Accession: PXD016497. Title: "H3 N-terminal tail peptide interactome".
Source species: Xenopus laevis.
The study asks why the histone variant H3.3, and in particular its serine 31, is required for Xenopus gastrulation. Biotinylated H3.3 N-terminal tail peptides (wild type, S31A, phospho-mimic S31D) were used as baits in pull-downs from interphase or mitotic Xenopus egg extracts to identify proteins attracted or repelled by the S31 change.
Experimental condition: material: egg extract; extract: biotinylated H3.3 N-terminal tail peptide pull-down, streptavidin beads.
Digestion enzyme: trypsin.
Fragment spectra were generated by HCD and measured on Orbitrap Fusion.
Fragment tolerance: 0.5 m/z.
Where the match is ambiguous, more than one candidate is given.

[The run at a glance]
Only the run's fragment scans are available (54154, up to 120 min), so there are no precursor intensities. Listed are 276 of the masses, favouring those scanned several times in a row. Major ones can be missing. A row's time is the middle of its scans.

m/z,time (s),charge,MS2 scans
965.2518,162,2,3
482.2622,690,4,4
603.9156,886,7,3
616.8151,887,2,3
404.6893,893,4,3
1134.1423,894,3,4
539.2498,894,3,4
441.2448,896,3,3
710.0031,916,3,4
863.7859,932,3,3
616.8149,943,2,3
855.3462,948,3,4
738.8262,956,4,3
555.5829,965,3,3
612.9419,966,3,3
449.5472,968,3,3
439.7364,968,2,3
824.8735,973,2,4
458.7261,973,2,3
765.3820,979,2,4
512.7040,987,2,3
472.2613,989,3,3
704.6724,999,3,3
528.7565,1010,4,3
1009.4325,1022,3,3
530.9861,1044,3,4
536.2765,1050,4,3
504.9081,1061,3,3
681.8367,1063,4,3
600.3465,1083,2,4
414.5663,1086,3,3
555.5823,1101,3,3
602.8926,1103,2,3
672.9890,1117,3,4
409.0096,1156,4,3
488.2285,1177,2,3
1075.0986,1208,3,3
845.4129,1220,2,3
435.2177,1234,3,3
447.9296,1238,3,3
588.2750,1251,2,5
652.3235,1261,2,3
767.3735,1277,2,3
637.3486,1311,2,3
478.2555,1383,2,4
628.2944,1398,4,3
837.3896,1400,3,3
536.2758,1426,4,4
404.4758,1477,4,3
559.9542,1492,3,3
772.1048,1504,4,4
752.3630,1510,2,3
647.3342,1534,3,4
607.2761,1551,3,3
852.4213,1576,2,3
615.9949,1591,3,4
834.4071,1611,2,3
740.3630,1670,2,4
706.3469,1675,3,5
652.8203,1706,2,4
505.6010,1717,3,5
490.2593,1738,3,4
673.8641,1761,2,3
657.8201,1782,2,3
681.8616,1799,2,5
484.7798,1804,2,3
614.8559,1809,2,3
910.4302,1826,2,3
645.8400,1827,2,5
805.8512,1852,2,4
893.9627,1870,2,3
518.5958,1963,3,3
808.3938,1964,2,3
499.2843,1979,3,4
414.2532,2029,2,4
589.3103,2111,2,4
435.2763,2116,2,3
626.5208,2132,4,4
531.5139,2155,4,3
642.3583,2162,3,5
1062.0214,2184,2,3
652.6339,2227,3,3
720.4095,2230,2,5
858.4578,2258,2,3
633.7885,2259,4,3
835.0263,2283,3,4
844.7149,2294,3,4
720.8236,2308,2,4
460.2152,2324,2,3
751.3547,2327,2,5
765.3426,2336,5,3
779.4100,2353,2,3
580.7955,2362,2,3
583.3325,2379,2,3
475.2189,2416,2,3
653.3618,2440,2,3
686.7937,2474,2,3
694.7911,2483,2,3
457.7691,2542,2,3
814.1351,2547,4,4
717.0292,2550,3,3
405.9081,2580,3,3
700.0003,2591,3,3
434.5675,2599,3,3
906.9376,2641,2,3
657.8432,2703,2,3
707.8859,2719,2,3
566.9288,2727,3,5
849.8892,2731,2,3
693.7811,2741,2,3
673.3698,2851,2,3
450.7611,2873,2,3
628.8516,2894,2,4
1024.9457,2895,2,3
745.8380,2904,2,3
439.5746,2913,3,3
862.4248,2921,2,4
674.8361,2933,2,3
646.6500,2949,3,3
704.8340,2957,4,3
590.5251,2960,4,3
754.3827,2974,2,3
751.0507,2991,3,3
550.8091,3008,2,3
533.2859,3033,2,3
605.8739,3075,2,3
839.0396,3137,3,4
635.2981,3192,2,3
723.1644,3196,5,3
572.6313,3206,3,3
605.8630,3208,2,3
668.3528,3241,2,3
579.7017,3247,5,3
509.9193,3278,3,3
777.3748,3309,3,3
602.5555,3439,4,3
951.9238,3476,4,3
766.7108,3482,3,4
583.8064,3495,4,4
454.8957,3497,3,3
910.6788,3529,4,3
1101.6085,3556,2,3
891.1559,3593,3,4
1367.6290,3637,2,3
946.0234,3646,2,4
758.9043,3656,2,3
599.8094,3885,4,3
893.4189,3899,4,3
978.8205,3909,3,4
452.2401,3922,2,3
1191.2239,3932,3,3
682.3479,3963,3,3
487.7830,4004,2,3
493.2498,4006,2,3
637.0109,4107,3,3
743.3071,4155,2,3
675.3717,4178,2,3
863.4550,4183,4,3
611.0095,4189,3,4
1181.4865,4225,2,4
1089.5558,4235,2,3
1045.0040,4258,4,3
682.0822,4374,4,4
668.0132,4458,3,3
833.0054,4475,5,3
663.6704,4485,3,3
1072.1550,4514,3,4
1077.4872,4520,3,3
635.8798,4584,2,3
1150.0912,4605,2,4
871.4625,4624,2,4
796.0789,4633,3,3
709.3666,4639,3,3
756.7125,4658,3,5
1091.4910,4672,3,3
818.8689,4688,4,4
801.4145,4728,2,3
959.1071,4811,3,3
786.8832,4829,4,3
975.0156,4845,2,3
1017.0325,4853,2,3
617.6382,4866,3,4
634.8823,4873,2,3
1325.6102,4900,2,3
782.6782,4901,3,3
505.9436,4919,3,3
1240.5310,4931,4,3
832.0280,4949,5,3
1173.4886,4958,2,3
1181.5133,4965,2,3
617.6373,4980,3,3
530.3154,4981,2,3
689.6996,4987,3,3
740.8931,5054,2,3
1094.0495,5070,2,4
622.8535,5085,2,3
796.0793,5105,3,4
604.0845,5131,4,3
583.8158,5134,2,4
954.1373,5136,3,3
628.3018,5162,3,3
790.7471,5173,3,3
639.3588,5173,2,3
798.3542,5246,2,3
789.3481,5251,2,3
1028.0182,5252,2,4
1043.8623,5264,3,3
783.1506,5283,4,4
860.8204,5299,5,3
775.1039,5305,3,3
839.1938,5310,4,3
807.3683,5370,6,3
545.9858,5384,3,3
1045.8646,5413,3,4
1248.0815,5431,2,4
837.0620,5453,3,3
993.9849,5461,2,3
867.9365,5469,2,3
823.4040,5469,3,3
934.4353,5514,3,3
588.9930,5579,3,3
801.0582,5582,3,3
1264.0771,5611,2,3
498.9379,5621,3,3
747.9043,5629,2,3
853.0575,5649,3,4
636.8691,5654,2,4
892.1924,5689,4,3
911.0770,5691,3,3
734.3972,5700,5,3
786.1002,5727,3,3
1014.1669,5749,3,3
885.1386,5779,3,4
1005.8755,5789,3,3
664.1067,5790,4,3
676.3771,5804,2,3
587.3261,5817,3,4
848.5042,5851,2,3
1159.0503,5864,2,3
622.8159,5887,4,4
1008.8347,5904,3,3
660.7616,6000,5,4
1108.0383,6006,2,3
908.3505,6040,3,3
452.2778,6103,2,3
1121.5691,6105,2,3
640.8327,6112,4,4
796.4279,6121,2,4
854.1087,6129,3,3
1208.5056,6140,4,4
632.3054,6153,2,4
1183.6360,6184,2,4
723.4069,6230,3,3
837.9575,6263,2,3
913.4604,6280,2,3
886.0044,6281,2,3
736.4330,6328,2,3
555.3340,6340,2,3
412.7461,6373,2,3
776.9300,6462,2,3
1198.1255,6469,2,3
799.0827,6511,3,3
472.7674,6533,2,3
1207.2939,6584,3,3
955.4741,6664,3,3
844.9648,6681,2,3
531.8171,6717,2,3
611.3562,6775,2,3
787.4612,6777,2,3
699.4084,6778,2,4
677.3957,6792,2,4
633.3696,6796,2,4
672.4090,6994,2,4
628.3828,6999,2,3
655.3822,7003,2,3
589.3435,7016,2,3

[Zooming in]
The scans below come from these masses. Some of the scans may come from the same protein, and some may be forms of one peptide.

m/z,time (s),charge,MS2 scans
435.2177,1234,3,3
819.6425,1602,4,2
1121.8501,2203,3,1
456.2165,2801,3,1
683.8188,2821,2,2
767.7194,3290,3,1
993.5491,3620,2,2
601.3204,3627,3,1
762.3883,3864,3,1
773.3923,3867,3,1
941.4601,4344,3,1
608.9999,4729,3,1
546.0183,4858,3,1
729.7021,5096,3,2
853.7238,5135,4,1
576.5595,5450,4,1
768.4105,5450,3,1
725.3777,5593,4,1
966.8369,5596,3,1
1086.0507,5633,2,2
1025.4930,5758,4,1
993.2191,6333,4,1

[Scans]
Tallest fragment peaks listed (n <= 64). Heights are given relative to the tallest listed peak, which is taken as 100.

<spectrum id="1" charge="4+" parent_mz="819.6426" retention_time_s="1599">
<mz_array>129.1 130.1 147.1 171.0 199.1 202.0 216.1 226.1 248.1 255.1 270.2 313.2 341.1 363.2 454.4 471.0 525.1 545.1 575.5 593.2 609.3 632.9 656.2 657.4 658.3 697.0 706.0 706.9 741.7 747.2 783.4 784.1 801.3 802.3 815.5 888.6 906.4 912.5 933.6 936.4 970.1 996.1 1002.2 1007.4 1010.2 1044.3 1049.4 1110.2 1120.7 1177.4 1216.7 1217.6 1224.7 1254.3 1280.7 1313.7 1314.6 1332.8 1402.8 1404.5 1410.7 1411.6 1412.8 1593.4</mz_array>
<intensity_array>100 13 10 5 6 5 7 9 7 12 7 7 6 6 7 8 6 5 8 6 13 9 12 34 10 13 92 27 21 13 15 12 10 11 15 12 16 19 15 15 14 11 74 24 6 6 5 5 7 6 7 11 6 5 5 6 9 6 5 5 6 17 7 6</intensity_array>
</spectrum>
Best match: GSKPTAATDDDDFDDDKAPPPAIAPRPEHTK (prob. 0.90)
Protein: a variant or close relative of non-specific serine/threonine protein kinase (XELAEV_18029965mg, A0A974HI90)
Ions assigned:
* 129.1 = y1-H2O
* 147.1 = y1
* 248.1 = y2
* 255.1 = b3-H2O
* 454.4 = b5-NH3
* 609.3 = y11 2+
* 657.4 = y12 2+
* 706.0 = y13 2+
* 741.7 = y14 2+
* 801.3 = a9
* 815.5 = parent-H2O 4+
* 888.6 = y24 3+
* 933.6 = b18 2+
* 1002.2 = y28 3+
* 1216.7 = y11
* 1313.7 = y12
* 1410.7 = y13

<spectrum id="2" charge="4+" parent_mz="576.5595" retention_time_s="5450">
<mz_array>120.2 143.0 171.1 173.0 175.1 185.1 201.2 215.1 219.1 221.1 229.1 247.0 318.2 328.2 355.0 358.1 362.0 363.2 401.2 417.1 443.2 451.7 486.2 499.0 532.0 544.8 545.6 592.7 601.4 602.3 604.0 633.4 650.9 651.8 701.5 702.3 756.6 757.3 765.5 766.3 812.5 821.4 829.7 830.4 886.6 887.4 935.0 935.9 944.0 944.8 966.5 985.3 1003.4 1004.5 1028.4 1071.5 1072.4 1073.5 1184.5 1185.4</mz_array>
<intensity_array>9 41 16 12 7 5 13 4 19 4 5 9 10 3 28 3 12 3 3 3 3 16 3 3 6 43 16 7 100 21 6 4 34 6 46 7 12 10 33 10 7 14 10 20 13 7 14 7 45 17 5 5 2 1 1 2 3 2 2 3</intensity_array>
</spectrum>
Best match: AVFVDLEQTVIGEIRTGHYR (prob. 0.99)
Protein: Tubulin alpha chain (tubal3.2.L, A0A8J0UQF0)
Ions assigned:
* 120.2 = Imm-F
* 143.0 = a2
* 171.1 = b2
* 175.1 = y1
* 318.2 = b3
* 417.1 = b4
* 451.7 = y7 2+ or b8 2+
* 544.8 = y9 2+
* 601.4 = y10 2+
* 633.4 = y5
* 650.9 = y11 2+
* 701.5 = y12 2+ or b13 2+
* 756.6 = y13-H2O 2+ or b7-H2O
* 765.5 = y13 2+
* 829.7 = y14 2+
* 886.6 = y15 2+ or b16 2+
* 935.0 = y16-H2O 2+
* 944.0 = y16 2+
* 1071.5 = y9-NH3

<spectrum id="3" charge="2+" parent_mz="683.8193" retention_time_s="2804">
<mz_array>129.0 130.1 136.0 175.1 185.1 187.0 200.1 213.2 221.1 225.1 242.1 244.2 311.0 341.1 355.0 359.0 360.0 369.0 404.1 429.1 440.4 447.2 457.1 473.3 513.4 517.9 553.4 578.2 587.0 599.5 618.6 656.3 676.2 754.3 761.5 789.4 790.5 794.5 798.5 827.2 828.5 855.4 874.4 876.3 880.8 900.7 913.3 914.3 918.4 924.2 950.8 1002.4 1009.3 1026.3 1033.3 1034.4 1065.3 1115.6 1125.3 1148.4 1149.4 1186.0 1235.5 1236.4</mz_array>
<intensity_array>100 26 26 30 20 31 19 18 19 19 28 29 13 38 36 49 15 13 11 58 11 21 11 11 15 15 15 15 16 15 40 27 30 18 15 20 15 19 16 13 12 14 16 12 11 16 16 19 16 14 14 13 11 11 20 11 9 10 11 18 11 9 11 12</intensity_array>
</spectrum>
Best match: MSDDEIMEKLR (prob. 0.90)
Protein: a variant or close relative of non-specific serine/threonine protein kinase (XELAEV_18029965mg, A0A974HI90)
Ions assigned:
* 175.1 = y1
* 578.2 = b5
* 618.6 = y10 2+
* 676.2 = y5
* 789.4 = y6
* 918.4 = y7
* 1033.3 = y8
* 1034.4 = y8 isotope
* 1148.4 = y9
* 1149.4 = y9 isotope
* 1235.5 = y10

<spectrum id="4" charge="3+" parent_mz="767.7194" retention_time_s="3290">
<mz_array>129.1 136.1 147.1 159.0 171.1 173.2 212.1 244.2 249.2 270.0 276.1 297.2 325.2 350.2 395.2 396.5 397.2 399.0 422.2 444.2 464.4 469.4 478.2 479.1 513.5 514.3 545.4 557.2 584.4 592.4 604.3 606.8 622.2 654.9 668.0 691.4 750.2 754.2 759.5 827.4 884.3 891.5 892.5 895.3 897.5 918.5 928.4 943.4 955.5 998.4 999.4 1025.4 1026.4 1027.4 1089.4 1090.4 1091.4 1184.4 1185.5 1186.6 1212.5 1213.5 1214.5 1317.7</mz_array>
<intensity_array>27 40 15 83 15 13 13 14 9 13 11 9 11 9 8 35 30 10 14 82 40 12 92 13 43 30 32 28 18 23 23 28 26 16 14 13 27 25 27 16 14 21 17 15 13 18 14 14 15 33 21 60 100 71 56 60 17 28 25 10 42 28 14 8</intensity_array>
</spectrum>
Best match: HLRGDVNYAWPTAEVAVM(+15.99)GAK (prob. 0.99)
Protein: Propionyl-CoA carboxylase beta chain, mitochondrial (XELAEV_18027978mg, A0A974CYU0)
Ions assigned:
* 136.1 = Imm-Y
* 147.1 = y1
* 159.0 = Imm-W
* 396.5 = b7 2+
* 422.2 = y4
* 464.4 = b4
* 478.2 = b8 2+
* 513.5 = b9 2+
* 545.4 = y11 2+
* 592.4 = y6
* 606.8 = b10 2+
* 691.4 = y7
* 891.5 = y9
* 955.5 = b8
* 1026.4 = b9 or y19 2+
* 1089.4 = y11
* 1212.5 = b10
* 1213.5 = b10 isotope

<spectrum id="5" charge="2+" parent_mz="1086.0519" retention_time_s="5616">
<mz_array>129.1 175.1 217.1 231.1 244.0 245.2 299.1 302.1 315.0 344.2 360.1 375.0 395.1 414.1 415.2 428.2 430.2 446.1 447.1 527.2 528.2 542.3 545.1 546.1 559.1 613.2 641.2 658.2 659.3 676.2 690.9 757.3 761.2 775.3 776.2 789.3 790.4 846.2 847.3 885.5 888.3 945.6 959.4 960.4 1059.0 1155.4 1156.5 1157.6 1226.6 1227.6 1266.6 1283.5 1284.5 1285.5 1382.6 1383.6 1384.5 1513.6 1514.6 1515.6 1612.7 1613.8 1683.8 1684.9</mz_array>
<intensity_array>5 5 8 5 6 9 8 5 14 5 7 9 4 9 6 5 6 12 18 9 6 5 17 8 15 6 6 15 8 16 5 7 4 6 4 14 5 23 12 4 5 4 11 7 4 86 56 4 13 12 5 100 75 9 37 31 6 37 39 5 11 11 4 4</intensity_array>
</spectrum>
Best match: IMDQAVMVGAPVIGLNDSGGAR (prob. 0.99)
Protein: Propionyl-CoA carboxylase beta chain, mitochondrial (XELAEV_18027978mg, A0A974CYU0)
Ions assigned:
* 175.1 = y1
* 217.1 = a2
* 245.2 = b2
* 430.2 = y5-NH3
* 447.1 = y5
* 545.1 = y6-NH3
* 546.1 = y6-NH3 isotope
* 559.1 = b5
* 641.2 = b6-NH3
* 658.2 = b6
* 659.3 = b6 isotope
* 676.2 = y7
* 757.3 = y16 2+
* 761.2 = a7
* 789.3 = b7 or y8
* 846.2 = y9
* 847.3 = y9 isotope
* 888.3 = b8
* 959.4 = y10
* 960.4 = y10 isotope
* 1155.4 = y12
* 1156.5 = y12 isotope
* 1226.6 = y13
* 1227.6 = y13 isotope
* 1266.6 = y14-NH3
* 1283.5 = y14
* 1284.5 = y14 isotope
* 1382.6 = y15
* 1383.6 = y15 isotope
* 1513.6 = y16
* 1514.6 = y16 isotope
* 1612.7 = y17
* 1613.8 = y17 isotope
* 1683.8 = y18
* 1684.9 = y18 isotope

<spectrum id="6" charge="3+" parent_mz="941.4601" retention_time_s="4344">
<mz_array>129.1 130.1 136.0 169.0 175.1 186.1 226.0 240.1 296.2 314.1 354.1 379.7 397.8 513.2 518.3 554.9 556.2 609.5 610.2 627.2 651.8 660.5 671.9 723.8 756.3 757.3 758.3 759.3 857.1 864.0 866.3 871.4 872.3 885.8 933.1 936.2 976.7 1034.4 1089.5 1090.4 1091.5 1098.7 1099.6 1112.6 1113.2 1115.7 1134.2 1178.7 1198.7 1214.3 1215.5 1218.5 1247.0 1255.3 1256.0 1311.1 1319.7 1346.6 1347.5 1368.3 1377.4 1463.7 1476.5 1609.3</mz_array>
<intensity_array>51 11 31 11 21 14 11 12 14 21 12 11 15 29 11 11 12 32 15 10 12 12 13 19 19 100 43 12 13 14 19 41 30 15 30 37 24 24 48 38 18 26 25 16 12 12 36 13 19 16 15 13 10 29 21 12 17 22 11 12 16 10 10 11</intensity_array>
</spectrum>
Best match: GKQNQAEAEEEYVEKFANPFPAAVR (prob. 0.99)
Protein: Propionyl-CoA carboxylase beta chain, mitochondrial (XELAEV_18027978mg, A0A974CYU0)
Ions assigned:
* 136.0 = Imm-Y
* 169.0 = b2-NH3
* 175.1 = y1
* 186.1 = b2
* 314.1 = b3
* 513.2 = y5
* 556.2 = b5
* 609.5 = y11 2+
* 610.2 = b6-NH3
* 627.2 = b6
* 723.8 = y13 2+
* 756.3 = b7
* 757.3 = y7
* 758.3 = y7 isotope
* 871.4 = y8
* 872.3 = y8 isotope
* 976.7 = b17 2+
* 1034.4 = y18 2+
* 1089.5 = y10
* 1090.4 = y10 isotope
* 1098.7 = y19 2+
* 1134.2 = y20 2+
* 1214.3 = b11
* 1215.5 = b11 isotope
* 1255.3 = y22 2+
* 1346.6 = y12
* 1347.5 = y12 isotope
* 1377.4 = b12
* 1476.5 = b13

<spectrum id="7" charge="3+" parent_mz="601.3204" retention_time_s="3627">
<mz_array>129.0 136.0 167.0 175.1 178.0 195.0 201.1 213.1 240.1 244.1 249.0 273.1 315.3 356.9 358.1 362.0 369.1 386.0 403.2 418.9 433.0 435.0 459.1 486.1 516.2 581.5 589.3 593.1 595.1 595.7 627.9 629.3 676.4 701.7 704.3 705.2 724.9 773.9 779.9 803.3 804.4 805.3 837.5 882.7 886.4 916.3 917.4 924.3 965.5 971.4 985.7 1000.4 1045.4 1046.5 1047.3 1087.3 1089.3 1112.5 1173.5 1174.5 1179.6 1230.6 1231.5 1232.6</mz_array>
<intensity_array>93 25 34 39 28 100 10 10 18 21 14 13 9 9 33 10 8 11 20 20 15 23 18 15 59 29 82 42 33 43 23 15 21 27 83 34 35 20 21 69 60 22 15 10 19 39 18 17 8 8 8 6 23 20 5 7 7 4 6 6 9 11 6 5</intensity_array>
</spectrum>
Best match: GHYTIGKEIVDSVLDR (prob. 0.99)
Protein: Tubulin alpha chain (tubal3.2.L, A0A8J0UQF0)
Ions assigned:
* 136.0 = Imm-Y
* 167.0 = a2
* 175.1 = y1
* 195.0 = b2
* 273.1 = y2-NH3
* 315.3 = b6 2+
* 358.1 = b3
* 403.2 = y3
* 459.1 = b4
* 589.3 = y5
* 629.3 = b6
* 704.3 = y6
* 705.2 = y6 isotope
* 803.3 = y7
* 886.4 = b8
* 916.3 = y8
* 917.4 = y8 isotope
* 1045.4 = y9
* 1173.5 = y10
* 1174.5 = y10 isotope
* 1230.6 = y11
* 1231.5 = y11 isotope

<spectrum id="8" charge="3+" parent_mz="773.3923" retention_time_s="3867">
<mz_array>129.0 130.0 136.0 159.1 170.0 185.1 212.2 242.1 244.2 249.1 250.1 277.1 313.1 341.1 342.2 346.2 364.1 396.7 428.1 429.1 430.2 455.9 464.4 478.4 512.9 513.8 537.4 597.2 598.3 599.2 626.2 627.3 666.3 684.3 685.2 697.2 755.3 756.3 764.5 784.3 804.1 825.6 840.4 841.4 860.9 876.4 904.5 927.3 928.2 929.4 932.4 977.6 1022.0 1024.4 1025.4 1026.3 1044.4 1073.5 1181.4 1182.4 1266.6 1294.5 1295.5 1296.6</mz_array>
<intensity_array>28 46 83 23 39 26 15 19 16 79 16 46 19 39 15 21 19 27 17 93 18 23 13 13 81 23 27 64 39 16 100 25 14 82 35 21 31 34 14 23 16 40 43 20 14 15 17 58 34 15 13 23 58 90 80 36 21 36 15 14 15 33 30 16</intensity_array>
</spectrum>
Best match: YLSFSAPDKDGLPSGVSPAPNAK (prob. 0.99)
Protein: a variant or close relative of non-specific serine/threonine protein kinase (XELAEV_18029965mg, A0A974HI90)
Ions assigned:
* 129.0 = y1-H2O
* 136.0 = Imm-Y
* 249.1 = a2
* 277.1 = b2
* 346.2 = b3-H2O
* 364.1 = b3
* 429.1 = y4
* 430.2 = y4 isotope
* 464.4 = y10 2+
* 512.9 = y11 2+
* 597.2 = y6
* 666.3 = y7-H2O
* 684.3 = y7
* 685.2 = y7 isotope
* 825.6 = y17 2+
* 840.4 = y9
* 841.4 = y9 isotope
* 860.9 = y18 2+
* 904.5 = y19 2+
* 927.3 = y10
* 928.2 = y10 isotope
* 1022.0 = y21 2+
* 1024.4 = y11
* 1181.4 = b11
* 1182.4 = b11 isotope
* 1294.5 = b12
* 1295.5 = b12 isotope

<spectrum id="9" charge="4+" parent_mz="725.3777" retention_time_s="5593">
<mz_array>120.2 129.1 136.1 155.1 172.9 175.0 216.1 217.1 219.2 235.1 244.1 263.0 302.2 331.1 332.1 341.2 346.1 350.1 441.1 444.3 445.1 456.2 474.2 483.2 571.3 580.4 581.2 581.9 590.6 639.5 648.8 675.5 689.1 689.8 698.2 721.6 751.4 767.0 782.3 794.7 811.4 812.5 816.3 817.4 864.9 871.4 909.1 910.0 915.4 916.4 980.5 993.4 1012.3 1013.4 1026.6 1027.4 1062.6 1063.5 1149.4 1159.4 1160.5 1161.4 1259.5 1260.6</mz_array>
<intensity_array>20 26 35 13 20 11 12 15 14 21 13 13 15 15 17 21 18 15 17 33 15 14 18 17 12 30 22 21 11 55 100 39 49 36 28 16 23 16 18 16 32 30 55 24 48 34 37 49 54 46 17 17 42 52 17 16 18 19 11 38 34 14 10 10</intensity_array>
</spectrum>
Best match: INGRLVYVFSQDFTVFGGSLSGAHAQK (prob. 0.99)
Protein: Propionyl-CoA carboxylase beta chain, mitochondrial (XELAEV_18027978mg, A0A974CYU0)
Ions assigned:
* 136.1 = Imm-Y
* 346.1 = y3
* 441.1 = b4
* 483.2 = y4
* 580.4 = y12 2+
* 639.5 = b11 2+
* 698.2 = y7
* 811.4 = y8 or y16 2+
* 816.3 = b7
* 817.4 = b7 isotope
* 915.4 = b8
* 1012.3 = y11
* 1062.6 = b9
* 1149.4 = b10
* 1159.4 = y12
* 1160.5 = y12 isotope
* 1259.5 = b11-H2O
* 1260.6 = b11-H2O isotope

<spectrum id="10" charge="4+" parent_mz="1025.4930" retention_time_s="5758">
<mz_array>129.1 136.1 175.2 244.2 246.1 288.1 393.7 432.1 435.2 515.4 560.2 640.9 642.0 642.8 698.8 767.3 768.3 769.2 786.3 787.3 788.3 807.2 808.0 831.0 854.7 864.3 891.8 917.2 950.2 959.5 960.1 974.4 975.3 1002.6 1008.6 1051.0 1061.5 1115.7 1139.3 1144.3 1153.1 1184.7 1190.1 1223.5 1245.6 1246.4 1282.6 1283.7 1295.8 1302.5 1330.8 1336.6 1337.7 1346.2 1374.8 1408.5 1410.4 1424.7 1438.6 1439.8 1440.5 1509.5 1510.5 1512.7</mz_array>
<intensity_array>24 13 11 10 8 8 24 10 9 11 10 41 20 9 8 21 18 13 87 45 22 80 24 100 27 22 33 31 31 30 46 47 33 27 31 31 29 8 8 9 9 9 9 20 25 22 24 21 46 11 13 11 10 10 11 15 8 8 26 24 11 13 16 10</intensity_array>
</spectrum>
Best match: KERPEISPPSDFEHTIHVGFDAVTGEFTGMPEQWAR at M+1 (prob. 0.99)
Protein: non-specific serine/threonine protein kinase (XELAEV_18029965mg, A0A974HI90)
Ions assigned:
* 175.2 = y1
* 246.1 = y2
* 393.7 = y6 2+
* 432.1 = y3
* 560.2 = y4
* 786.3 = y6
* 787.3 = y6 isotope
* 807.2 = b21 3+
* 831.0 = b22 3+
* 917.2 = y7
* 959.5 = b26 3+
* 974.4 = y8
* 975.3 = y8 isotope
* 1008.6 = b27 3+
* 1051.0 = b18 2+
* 1061.5 = b29 3+
* 1245.6 = b22 2+
* 1336.6 = b24-H2O 2+
* 1408.5 = y12
* 1438.6 = b26 2+
* 1509.5 = y13
* 1512.7 = b13

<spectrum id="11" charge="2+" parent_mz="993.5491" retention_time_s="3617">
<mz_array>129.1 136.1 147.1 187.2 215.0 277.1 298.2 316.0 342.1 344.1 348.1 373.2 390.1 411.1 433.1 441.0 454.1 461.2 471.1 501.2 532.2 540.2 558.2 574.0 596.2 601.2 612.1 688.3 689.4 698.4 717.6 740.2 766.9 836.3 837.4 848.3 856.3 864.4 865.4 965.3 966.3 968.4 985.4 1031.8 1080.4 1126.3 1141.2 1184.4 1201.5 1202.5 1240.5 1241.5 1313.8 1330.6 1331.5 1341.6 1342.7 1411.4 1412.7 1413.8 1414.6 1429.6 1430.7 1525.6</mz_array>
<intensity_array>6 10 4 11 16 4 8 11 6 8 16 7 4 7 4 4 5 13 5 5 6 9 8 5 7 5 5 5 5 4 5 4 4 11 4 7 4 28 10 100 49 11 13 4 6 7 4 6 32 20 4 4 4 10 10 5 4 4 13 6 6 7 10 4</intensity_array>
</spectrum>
Best match: ALYLIATNGTPELQKPEK (prob. 0.99)
Protein: non-specific serine/threonine protein kinase (XELAEV_18029965mg, A0A974HI90)
Ions assigned:
* 129.1 = y1-H2O
* 136.1 = Imm-Y
* 147.1 = y1
* 348.1 = b3
* 373.2 = y3
* 433.1 = a4
* 461.2 = b4
* 501.2 = y4
* 968.4 = y8
* 985.4 = parent-NH3 2+
* 1240.5 = y11
* 1341.6 = y12
* 1342.7 = y12 isotope
* 1412.7 = y13
* 1413.8 = y13 isotope
* 1525.6 = y14

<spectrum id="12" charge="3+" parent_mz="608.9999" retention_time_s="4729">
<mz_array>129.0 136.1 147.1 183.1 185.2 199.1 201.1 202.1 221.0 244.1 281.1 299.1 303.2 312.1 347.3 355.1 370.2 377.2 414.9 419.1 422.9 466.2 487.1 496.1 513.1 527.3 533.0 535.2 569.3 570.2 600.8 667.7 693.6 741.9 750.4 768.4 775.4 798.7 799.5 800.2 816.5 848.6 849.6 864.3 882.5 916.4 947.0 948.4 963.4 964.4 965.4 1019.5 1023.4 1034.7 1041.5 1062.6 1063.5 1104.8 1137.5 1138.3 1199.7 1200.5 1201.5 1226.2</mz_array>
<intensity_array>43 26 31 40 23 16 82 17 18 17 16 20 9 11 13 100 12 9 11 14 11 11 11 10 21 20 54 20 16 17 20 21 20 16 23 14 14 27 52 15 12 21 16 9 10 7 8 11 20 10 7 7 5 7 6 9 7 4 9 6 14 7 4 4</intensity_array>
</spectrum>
Best match: EVPNSVHVFQLDITVK (prob. 0.99)
Protein: NADH dehydrogenase [ubiquinone] 1 alpha subcomplex subunit 6 (ndufa6.S, Q5HZN3)
Ions assigned:
* 129.0 = y1-H2O
* 147.1 = y1
* 201.1 = a2
* 347.3 = y3
* 422.9 = b8-H2O 2+
* 527.3 = b5
* 533.0 = y14 3+
* 569.3 = b10 2+
* 693.6 = y12 2+
* 750.4 = y13 2+
* 816.5 = y7
* 848.6 = y15 2+
* 963.4 = y8
* 964.4 = y8 isotope
* 1062.6 = y9
* 1063.5 = y9 isotope
* 1137.5 = b10
* 1138.3 = b10 isotope
* 1199.7 = y10
* 1200.5 = y10 isotope

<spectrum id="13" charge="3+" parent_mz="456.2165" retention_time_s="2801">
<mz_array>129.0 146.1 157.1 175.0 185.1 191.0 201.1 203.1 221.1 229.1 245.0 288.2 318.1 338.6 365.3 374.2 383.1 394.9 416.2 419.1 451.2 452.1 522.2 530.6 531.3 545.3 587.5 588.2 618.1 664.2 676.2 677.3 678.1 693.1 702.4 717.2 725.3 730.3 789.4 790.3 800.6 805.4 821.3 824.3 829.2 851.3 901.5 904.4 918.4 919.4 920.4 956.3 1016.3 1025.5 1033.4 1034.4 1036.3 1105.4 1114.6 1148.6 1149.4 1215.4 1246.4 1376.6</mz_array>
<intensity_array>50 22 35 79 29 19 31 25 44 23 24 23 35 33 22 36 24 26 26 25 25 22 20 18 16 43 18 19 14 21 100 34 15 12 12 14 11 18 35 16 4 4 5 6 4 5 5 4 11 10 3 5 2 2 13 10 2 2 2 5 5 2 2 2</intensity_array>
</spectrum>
The same neutral mass as scan 3, at another charge and at about the same time. Shared peaks include that scan's y1, y5, y6, y7, y8 and y9.
Best match: MSDDEIMEKLR (prob. 0.99)
Protein: a variant or close relative of non-specific serine/threonine protein kinase (XELAEV_18029965mg, A0A974HI90)
Ions assigned:
* 157.1 = y1-H2O
* 175.0 = y1
* 191.0 = a2
* 288.2 = y2
* 338.6 = y5 2+
* 416.2 = y3
* 451.2 = y7-NH3 2+ or y7-H2O 2+
* 531.3 = b9-H2O 2+
* 545.3 = y4
* 588.2 = b10-NH3 2+ or b10-H2O 2+
* 618.1 = y10 2+
* 676.2 = y5
* 677.3 = y5 isotope
* 789.4 = y6
* 790.3 = y6 isotope
* 901.5 = y7-NH3
* 918.4 = y7
* 1033.4 = y8
* 1034.4 = y8 isotope
* 1148.6 = y9

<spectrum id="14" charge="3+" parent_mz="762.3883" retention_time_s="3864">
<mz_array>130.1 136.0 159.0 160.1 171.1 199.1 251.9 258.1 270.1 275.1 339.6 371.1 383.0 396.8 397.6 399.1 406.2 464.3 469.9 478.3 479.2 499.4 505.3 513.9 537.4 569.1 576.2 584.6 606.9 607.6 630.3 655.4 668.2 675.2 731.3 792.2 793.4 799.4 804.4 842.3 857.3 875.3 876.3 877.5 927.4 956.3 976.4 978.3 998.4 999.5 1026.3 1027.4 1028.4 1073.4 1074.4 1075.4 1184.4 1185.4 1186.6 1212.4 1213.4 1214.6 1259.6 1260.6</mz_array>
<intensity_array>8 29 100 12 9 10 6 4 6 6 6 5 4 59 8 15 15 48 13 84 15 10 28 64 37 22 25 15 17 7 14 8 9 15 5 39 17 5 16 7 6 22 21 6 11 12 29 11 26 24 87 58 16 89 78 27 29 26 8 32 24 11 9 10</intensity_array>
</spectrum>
Relative to scan 4, this peptide measures about 15.99 Da lighter. Shared peaks include that scan's b7 2+, b8 2+, b9 2+, b10 and b10 2+. Moved by the same mass: that scan's y4 to 406.2, y6 to 576.2, y7 to 675.2, y9 to 875.3, y11 to 1073.4.
Best match: HLRGDVNYAWPTAEVAVMGAK (prob. 0.99)
Protein: Propionyl-CoA carboxylase beta chain, mitochondrial (XELAEV_18027978mg, A0A974CYU0)
Ions assigned:
* 136.0 = Imm-Y
* 159.0 = Imm-W
* 258.1 = y3-NH3
* 275.1 = y3
* 339.6 = b6 2+
* 396.8 = b7 2+
* 406.2 = y4
* 478.3 = b8 2+
* 513.9 = b9 2+
* 537.4 = y11 2+
* 576.2 = y6
* 606.9 = b10 2+
* 630.3 = y12 2+
* 655.4 = b11 2+
* 675.2 = y7
* 792.2 = b7
* 793.4 = b7 isotope
* 804.4 = y15 2+ or y8
* 857.3 = y9-H2O
* 875.3 = y9
* 927.4 = a8
* 976.4 = y10
* 998.4 = a9
* 1026.3 = b9
* 1027.4 = b9 isotope
* 1073.4 = y11
* 1212.4 = b10
* 1213.4 = b10 isotope
* 1259.6 = y12

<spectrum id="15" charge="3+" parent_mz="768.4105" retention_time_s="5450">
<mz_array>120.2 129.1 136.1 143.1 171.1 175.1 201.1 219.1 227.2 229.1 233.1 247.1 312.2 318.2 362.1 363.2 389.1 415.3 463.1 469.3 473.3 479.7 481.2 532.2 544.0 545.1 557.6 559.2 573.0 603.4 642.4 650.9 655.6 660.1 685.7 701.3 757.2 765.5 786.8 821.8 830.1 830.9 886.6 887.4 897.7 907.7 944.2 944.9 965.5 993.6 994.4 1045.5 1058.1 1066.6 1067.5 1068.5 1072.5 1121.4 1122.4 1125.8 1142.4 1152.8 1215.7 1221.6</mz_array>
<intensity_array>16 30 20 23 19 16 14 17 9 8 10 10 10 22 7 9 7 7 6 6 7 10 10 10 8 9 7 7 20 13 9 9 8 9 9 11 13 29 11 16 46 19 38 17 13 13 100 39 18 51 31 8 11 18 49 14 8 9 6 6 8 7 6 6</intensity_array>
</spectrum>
Same neutral mass as scan 2, in a different charge state and at about the same time. Recurring here: that scan's b2, b3, y1, y9 2+, y11 2+, y13 2+, y14 2+ and y16 2+.
Best match: AVFVDLEQTVIGEIRTGHYR (prob. 0.99)
Protein: Tubulin alpha chain (tubal3.2.L, A0A8J0UQF0)
Ions assigned:
* 120.2 = Imm-F
* 136.1 = Imm-Y
* 143.1 = a2
* 171.1 = b2
* 175.1 = y1
* 318.2 = b3
* 532.2 = y4 or b5
* 545.1 = y9 2+
* 650.9 = y11 2+
* 701.3 = b13 2+ or y12 2+
* 765.5 = y13 2+
* 830.1 = y14 2+
* 886.6 = y15 2+ or b16 2+
* 944.2 = y16 2+
* 993.6 = y17 2+
* 1058.1 = y18-H2O 2+
* 1067.5 = y18 2+
* 1215.7 = b11

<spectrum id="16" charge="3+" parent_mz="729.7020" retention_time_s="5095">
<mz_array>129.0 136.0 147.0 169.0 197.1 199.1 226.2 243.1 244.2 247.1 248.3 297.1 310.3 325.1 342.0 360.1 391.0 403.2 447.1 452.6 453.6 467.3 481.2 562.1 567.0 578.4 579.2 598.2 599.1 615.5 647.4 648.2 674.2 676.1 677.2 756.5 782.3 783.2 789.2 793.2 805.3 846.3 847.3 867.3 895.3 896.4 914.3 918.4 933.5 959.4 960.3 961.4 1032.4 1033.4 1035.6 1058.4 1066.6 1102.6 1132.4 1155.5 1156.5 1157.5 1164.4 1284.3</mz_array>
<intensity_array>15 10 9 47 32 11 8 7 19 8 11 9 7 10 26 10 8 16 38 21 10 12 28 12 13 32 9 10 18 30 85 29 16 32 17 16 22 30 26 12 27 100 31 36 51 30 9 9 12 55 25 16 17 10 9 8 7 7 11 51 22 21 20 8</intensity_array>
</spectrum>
Against scan 5, the neutral mass is about 15.99 Da heavier. The peaks in common include that scan's y5, y7, y9, y10 and y12. Shifted by that mass: that scan's b6 to 674.2.
Best match: IM(+15.99)DQAVMVGAPVIGLNDSGGAR (prob. 0.95)
Protein: Propionyl-CoA carboxylase beta chain, mitochondrial (XELAEV_18027978mg, A0A974CYU0)
Ions assigned:
* 243.1 = b2-H2O
* 342.0 = y4-H2O
* 360.1 = y4
* 403.2 = b7 2+
* 447.1 = y5
* 562.1 = y6
* 578.4 = y12 2+
* 674.2 = b6
* 676.1 = y7
* 677.2 = y7 isotope
* 756.5 = b15 2+
* 789.2 = y8
* 805.3 = b7
* 846.3 = y9
* 847.3 = y9 isotope
* 914.3 = b18 2+
* 959.4 = y10
* 960.3 = y10 isotope
* 1032.4 = b10
* 1033.4 = b10 isotope
* 1058.4 = y11
* 1155.5 = y12
* 1156.5 = y12 isotope

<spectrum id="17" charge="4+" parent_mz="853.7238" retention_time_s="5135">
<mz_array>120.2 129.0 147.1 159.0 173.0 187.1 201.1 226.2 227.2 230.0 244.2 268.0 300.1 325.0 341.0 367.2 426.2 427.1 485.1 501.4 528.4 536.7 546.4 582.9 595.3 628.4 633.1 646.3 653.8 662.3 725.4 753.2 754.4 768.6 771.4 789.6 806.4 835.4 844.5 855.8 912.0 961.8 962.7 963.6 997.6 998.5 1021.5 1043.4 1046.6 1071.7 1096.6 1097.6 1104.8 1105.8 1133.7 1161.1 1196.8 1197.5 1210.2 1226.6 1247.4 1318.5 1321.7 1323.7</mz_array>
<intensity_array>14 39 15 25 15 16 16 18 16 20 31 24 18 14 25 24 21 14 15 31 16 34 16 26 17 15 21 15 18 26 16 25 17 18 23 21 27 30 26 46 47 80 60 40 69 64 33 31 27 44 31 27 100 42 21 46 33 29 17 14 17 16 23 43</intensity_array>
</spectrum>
Best match: IGQGASGTVFTAIDVATGQEVAIKQINLQKQPK at M+1 (prob. 0.99)
Protein: non-specific serine/threonine protein kinase (XELAEV_18029965mg, A0A974HI90)
Ions assigned:
* 120.2 = Imm-F
* 129.0 = y1-H2O
* 147.1 = y1
* 226.2 = y2-H2O
* 244.2 = y2
* 485.1 = y8 2+
* 628.4 = y5
* 753.2 = b9-H2O
* 771.4 = b9
* 855.8 = y7
* 961.8 = y17 2+
* 997.6 = y18 2+
* 1096.6 = y9
* 1097.6 = y9 isotope
* 1104.8 = y20 2+
* 1161.1 = y21 2+
* 1196.8 = y22 2+
* 1247.4 = y23 2+
* 1318.5 = b14

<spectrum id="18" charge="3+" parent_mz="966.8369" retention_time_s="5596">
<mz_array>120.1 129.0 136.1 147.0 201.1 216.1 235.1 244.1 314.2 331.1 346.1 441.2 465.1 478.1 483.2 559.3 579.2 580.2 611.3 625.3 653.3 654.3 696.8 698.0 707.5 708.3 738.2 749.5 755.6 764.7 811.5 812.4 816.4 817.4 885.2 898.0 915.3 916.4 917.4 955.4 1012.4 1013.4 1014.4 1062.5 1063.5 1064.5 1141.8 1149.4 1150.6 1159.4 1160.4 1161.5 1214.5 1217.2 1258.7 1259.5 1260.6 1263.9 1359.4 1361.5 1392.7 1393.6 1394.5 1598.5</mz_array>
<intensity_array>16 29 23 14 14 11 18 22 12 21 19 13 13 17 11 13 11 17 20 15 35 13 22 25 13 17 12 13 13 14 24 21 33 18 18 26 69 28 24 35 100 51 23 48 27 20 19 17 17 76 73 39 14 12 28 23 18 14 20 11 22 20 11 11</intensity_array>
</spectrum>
The same neutral mass as scan 9, at another charge and at about the same time. Recurring here: scan 9's b9, b10, y3, y4, y7, y11, y12 and y12 2+.
Best match: INGRLVYVFSQDFTVFGGSLSGAHAQK (prob. 0.99)
Protein: Propionyl-CoA carboxylase beta chain, mitochondrial (XELAEV_18027978mg, A0A974CYU0)
Ions assigned:
* 120.1 = Imm-F
* 129.0 = y1-H2O
* 136.1 = Imm-Y
* 147.0 = y1
* 346.1 = y3
* 441.2 = b4
* 465.1 = y4-H2O
* 478.1 = y10 2+
* 483.2 = y4
* 580.2 = y12 2+
* 611.3 = y6
* 625.3 = a6
* 653.3 = b6
* 654.3 = b6 isotope
* 696.8 = b12 2+
* 698.0 = y7
* 749.5 = y21 3+
* 811.5 = y16 2+ or y8
* 816.4 = b7
* 817.4 = b7 isotope
* 915.3 = b8
* 916.4 = b8 isotope
* 955.4 = y10
* 1012.4 = y11
* 1013.4 = y11 isotope
* 1062.5 = b9
* 1063.5 = b9 isotope
* 1149.4 = b10
* 1159.4 = y12
* 1258.7 = y13
* 1259.5 = y13 isotope
* 1359.4 = y14
* 1392.7 = b12
* 1393.6 = b12 isotope

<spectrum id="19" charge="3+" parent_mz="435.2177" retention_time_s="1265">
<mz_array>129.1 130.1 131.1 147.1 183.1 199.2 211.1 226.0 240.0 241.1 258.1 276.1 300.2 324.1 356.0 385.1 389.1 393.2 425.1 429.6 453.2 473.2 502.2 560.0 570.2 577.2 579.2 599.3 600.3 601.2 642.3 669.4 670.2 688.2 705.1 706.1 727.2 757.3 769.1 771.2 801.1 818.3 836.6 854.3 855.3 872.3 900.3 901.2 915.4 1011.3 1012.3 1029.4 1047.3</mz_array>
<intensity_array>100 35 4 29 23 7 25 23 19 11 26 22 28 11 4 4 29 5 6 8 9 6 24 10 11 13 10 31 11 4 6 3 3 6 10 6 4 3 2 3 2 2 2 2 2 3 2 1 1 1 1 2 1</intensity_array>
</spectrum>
Best match: unknown

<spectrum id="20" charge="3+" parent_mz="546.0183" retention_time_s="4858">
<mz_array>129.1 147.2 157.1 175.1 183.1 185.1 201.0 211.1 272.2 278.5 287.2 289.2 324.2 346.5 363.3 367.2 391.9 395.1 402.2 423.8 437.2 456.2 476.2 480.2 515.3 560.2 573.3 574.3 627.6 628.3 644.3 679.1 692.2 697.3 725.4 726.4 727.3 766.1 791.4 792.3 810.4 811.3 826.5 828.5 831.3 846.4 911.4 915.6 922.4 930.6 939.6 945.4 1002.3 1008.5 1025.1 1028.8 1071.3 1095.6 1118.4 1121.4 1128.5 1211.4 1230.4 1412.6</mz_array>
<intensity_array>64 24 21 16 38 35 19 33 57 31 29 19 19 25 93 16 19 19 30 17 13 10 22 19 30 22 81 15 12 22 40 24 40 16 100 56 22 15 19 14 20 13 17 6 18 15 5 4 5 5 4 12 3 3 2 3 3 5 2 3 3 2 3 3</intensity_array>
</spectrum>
Best match: LAKPLSSLTPLILAAK (prob. 0.40); or IAKPLSSLTPLILAAK (prob. 0.40); or IAKPLSSLTPLIIAAK (prob. 0.10); or LAKPLSSLTPLIIAAK (prob. 0.10)
The I/L forms fit the peaks equally well.
Protein: non-specific serine/threonine protein kinase (XELAEV_18029965mg, A0A974HI90)
Ions assigned (top candidate):
* 129.1 = y1-H2O
* 147.2 = y1
* 157.1 = b3 2+ or a2
* 185.1 = b2
* 201.0 = y2-NH3
* 289.2 = y3
* 363.3 = y7 2+
* 402.2 = y4
* 456.2 = b9 2+
* 515.3 = y5
* 628.3 = y6
* 697.3 = b7
* 725.4 = y7
* 810.4 = b8
* 811.3 = b8 isotope
* 826.5 = y8
* 911.4 = b9
* 939.6 = y9
* 1008.5 = b10
* 1095.6 = y11-H2O

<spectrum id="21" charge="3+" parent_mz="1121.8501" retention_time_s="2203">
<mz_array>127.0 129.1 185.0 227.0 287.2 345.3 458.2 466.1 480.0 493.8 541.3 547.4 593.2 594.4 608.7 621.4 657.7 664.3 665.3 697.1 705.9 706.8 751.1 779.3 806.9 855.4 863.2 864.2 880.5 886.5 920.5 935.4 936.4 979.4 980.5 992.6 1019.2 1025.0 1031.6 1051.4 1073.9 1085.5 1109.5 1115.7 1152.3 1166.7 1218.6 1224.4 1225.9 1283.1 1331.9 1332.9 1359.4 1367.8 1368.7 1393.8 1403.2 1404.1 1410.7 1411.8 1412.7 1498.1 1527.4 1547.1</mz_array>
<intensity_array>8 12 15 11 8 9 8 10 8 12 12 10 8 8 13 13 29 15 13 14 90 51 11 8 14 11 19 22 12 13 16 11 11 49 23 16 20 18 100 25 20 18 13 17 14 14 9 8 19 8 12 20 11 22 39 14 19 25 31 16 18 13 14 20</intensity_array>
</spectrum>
Best match: GSEPSTAATDDDDFDDDKAPPPAIAPRPEHTK (prob. 0.90)
Protein: non-specific serine/threonine protein kinase (XELAEV_18029965mg, A0A974HI90)
Ions assigned:
* 127.0 = b2-H2O
* 129.1 = y1-H2O
* 458.2 = b5
* 541.3 = b6-H2O
* 593.2 = y5-H2O
* 657.7 = y12 2+
* 705.9 = y13 2+
* 863.2 = y16 2+
* 920.5 = y17 2+
* 935.4 = y8
* 1051.4 = y19 2+
* 1109.5 = y20 2+
* 1166.7 = y21 2+
* 1224.4 = y22 2+
* 1367.8 = y25 2+
* 1393.8 = y13-NH3
* 1403.2 = y26 2+
* 1410.7 = y13
* 1411.8 = y13 isotope

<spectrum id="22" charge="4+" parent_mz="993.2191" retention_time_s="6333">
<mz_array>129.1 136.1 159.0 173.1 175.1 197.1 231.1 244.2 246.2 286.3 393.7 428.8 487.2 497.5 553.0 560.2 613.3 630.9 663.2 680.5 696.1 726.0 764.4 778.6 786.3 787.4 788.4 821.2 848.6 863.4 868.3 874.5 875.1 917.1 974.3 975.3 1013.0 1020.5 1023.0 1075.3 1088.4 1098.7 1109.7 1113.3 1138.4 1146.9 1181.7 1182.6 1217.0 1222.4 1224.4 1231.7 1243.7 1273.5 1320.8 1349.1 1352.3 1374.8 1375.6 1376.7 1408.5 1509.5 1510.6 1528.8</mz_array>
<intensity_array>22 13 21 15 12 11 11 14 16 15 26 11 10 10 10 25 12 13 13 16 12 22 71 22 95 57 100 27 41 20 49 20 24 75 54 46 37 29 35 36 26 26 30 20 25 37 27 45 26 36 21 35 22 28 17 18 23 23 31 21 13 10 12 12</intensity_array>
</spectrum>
Best match: ERPEISPPSDFEHTIHVGFDAVTGEFTGMPEQWAR (prob. 0.90)
Protein: non-specific serine/threonine protein kinase (XELAEV_18029965mg, A0A974HI90)
Ions assigned:
* 159.0 = Imm-W
* 175.1 = y1
* 393.7 = y6 2+
* 497.5 = b9 2+
* 560.2 = y4
* 726.0 = b19 3+
* 764.4 = b20 3+
* 786.3 = y6
* 787.4 = y6 isotope
* 821.2 = b22 3+
* 868.3 = b15 2+
* 974.3 = y8
* 1075.3 = y9
* 1088.4 = b19 2+
* 1181.7 = b21 2+
* 1222.4 = y10
* 1349.1 = y24-H2O 2+
* 1374.8 = b25 2+
* 1408.5 = y12
* 1509.5 = y13
* 1510.6 = y13 isotope

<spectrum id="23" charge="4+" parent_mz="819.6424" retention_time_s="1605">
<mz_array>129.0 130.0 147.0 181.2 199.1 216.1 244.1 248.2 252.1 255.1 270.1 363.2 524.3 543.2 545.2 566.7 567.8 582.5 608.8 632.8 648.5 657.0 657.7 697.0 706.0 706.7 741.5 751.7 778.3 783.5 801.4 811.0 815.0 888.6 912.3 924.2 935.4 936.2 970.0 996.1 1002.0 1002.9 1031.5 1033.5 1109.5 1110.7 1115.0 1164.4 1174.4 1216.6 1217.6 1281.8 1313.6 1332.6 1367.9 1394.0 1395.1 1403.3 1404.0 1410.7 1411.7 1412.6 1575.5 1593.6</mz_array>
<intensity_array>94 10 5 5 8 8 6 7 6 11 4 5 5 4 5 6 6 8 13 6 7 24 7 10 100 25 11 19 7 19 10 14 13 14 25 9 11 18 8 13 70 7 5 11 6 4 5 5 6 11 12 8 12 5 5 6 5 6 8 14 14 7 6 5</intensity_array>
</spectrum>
The same precursor as scan 1 and at about the same time. Shared peaks include scan 1's y2, y11, y11 2+, y12, y13, y13 2+, y14 2+ and y28 3+.
Best match: GSKPTAATDDDDFDDDKAPPPAIAPRPEHTK (prob. 0.99)
Protein: a variant or close relative of non-specific serine/threonine protein kinase (XELAEV_18029965mg, A0A974HI90)
Ions assigned:
* 129.0 = y1-H2O
* 147.0 = y1
* 248.2 = y2
* 255.1 = b3-H2O
* 524.3 = b6-H2O
* 608.8 = y11 2+
* 706.0 = y13 2+
* 741.5 = y14 2+
* 778.3 = y21 3+
* 801.4 = a9
* 815.0 = parent-H2O 4+
* 888.6 = y24 3+ or b17-H2O 2+
* 912.3 = y25 3+
* 924.2 = b18-H2O 2+
* 935.4 = y8
* 1002.0 = y28 3+
* 1174.4 = b12
* 1216.6 = y11
* 1281.8 = y23 2+
* 1313.6 = y12
* 1367.9 = y25 2+
* 1403.3 = y26 2+
* 1410.7 = y13
* 1411.7 = y13 isotope

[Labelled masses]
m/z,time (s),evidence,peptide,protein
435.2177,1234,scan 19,unknown,-
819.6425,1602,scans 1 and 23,GSKPTAATDDDDFDDDKAPPPAIAPRPEHTK,a variant or close relative of non-specific serine/threonine protein kinase (A0A974HI90)
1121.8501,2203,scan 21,GSEPSTAATDDDDFDDDKAPPPAIAPRPEHTK,non-specific serine/threonine protein kinase (A0A974HI90)
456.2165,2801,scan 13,MSDDEIMEKLR,a variant or close relative of non-specific serine/threonine protein kinase (A0A974HI90)
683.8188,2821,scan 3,MSDDEIMEKLR,a variant or close relative of non-specific serine/threonine protein kinase (A0A974HI90)
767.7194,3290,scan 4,HLRGDVNYAWPTAEVAVM(+15.99)GAK,"Propionyl-CoA carboxylase beta chain, mitochondrial (A0A974CYU0)"
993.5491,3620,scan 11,ALYLIATNGTPELQKPEK,non-specific serine/threonine protein kinase (A0A974HI90)
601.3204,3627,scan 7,GHYTIGKEIVDSVLDR,tubal3.2.L
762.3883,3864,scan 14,HLRGDVNYAWPTAEVAVMGAK,"Propionyl-CoA carboxylase beta chain, mitochondrial (A0A974CYU0)"
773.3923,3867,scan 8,YLSFSAPDKDGLPSGVSPAPNAK,a variant or close relative of non-specific serine/threonine protein kinase (A0A974HI90)
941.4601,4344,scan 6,GKQNQAEAEEEYVEKFANPFPAAVR,"Propionyl-CoA carboxylase beta chain, mitochondrial (A0A974CYU0)"
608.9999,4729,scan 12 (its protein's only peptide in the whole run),EVPNSVHVFQLDITVK,ndufa6.S (rests on one peptide)
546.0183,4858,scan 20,LAKPLSSLTPLILAAK (I or L uncertain),non-specific serine/threonine protein kinase (A0A974HI90)
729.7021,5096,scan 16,IM(+15.99)DQAVMVGAPVIGLNDSGGAR,"Propionyl-CoA carboxylase beta chain, mitochondrial (A0A974CYU0)"
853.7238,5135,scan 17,IGQGASGTVFTAIDVATGQEVAIKQINLQKQPK at M+1,non-specific serine/threonine protein kinase (A0A974HI90)
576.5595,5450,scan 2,AVFVDLEQTVIGEIRTGHYR,tubal3.2.L
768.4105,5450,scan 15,AVFVDLEQTVIGEIRTGHYR,tubal3.2.L
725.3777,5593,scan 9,INGRLVYVFSQDFTVFGGSLSGAHAQK,"Propionyl-CoA carboxylase beta chain, mitochondrial (A0A974CYU0)"
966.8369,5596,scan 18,INGRLVYVFSQDFTVFGGSLSGAHAQK,"Propionyl-CoA carboxylase beta chain, mitochondrial (A0A974CYU0)"
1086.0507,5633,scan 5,IMDQAVMVGAPVIGLNDSGGAR,"Propionyl-CoA carboxylase beta chain, mitochondrial (A0A974CYU0)"
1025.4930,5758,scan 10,KERPEISPPSDFEHTIHVGFDAVTGEFTGMPEQWAR at M+1,non-specific serine/threonine protein kinase (A0A974HI90)
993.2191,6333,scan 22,ERPEISPPSDFEHTIHVGFDAVTGEFTGMPEQWAR,non-specific serine/threonine protein kinase (A0A974HI90)

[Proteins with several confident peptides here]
- Scans 1, 3, 8, 10, 11, 13, 17, 20, 21, 22 and 23: 9 peptides of non-specific serine/threonine protein kinase (XELAEV_18029965mg, A0A974HI90) or of its close relatives.
- Scans 2, 7 and 15: 2 peptides of Tubulin alpha chain (tubal3.2.L, A0A8J0UQF0). These scans cover residues 64-83 and 105-120 of its 449 residues.
- Scans 4, 5, 6, 9, 14, 16 and 18: 4 peptides of Propionyl-CoA carboxylase beta chain, mitochondrial (XELAEV_18027978mg, A0A974CYU0). These scans cover residues 116-142, 146-167, 448-468 and 477-501 of its 541 residues.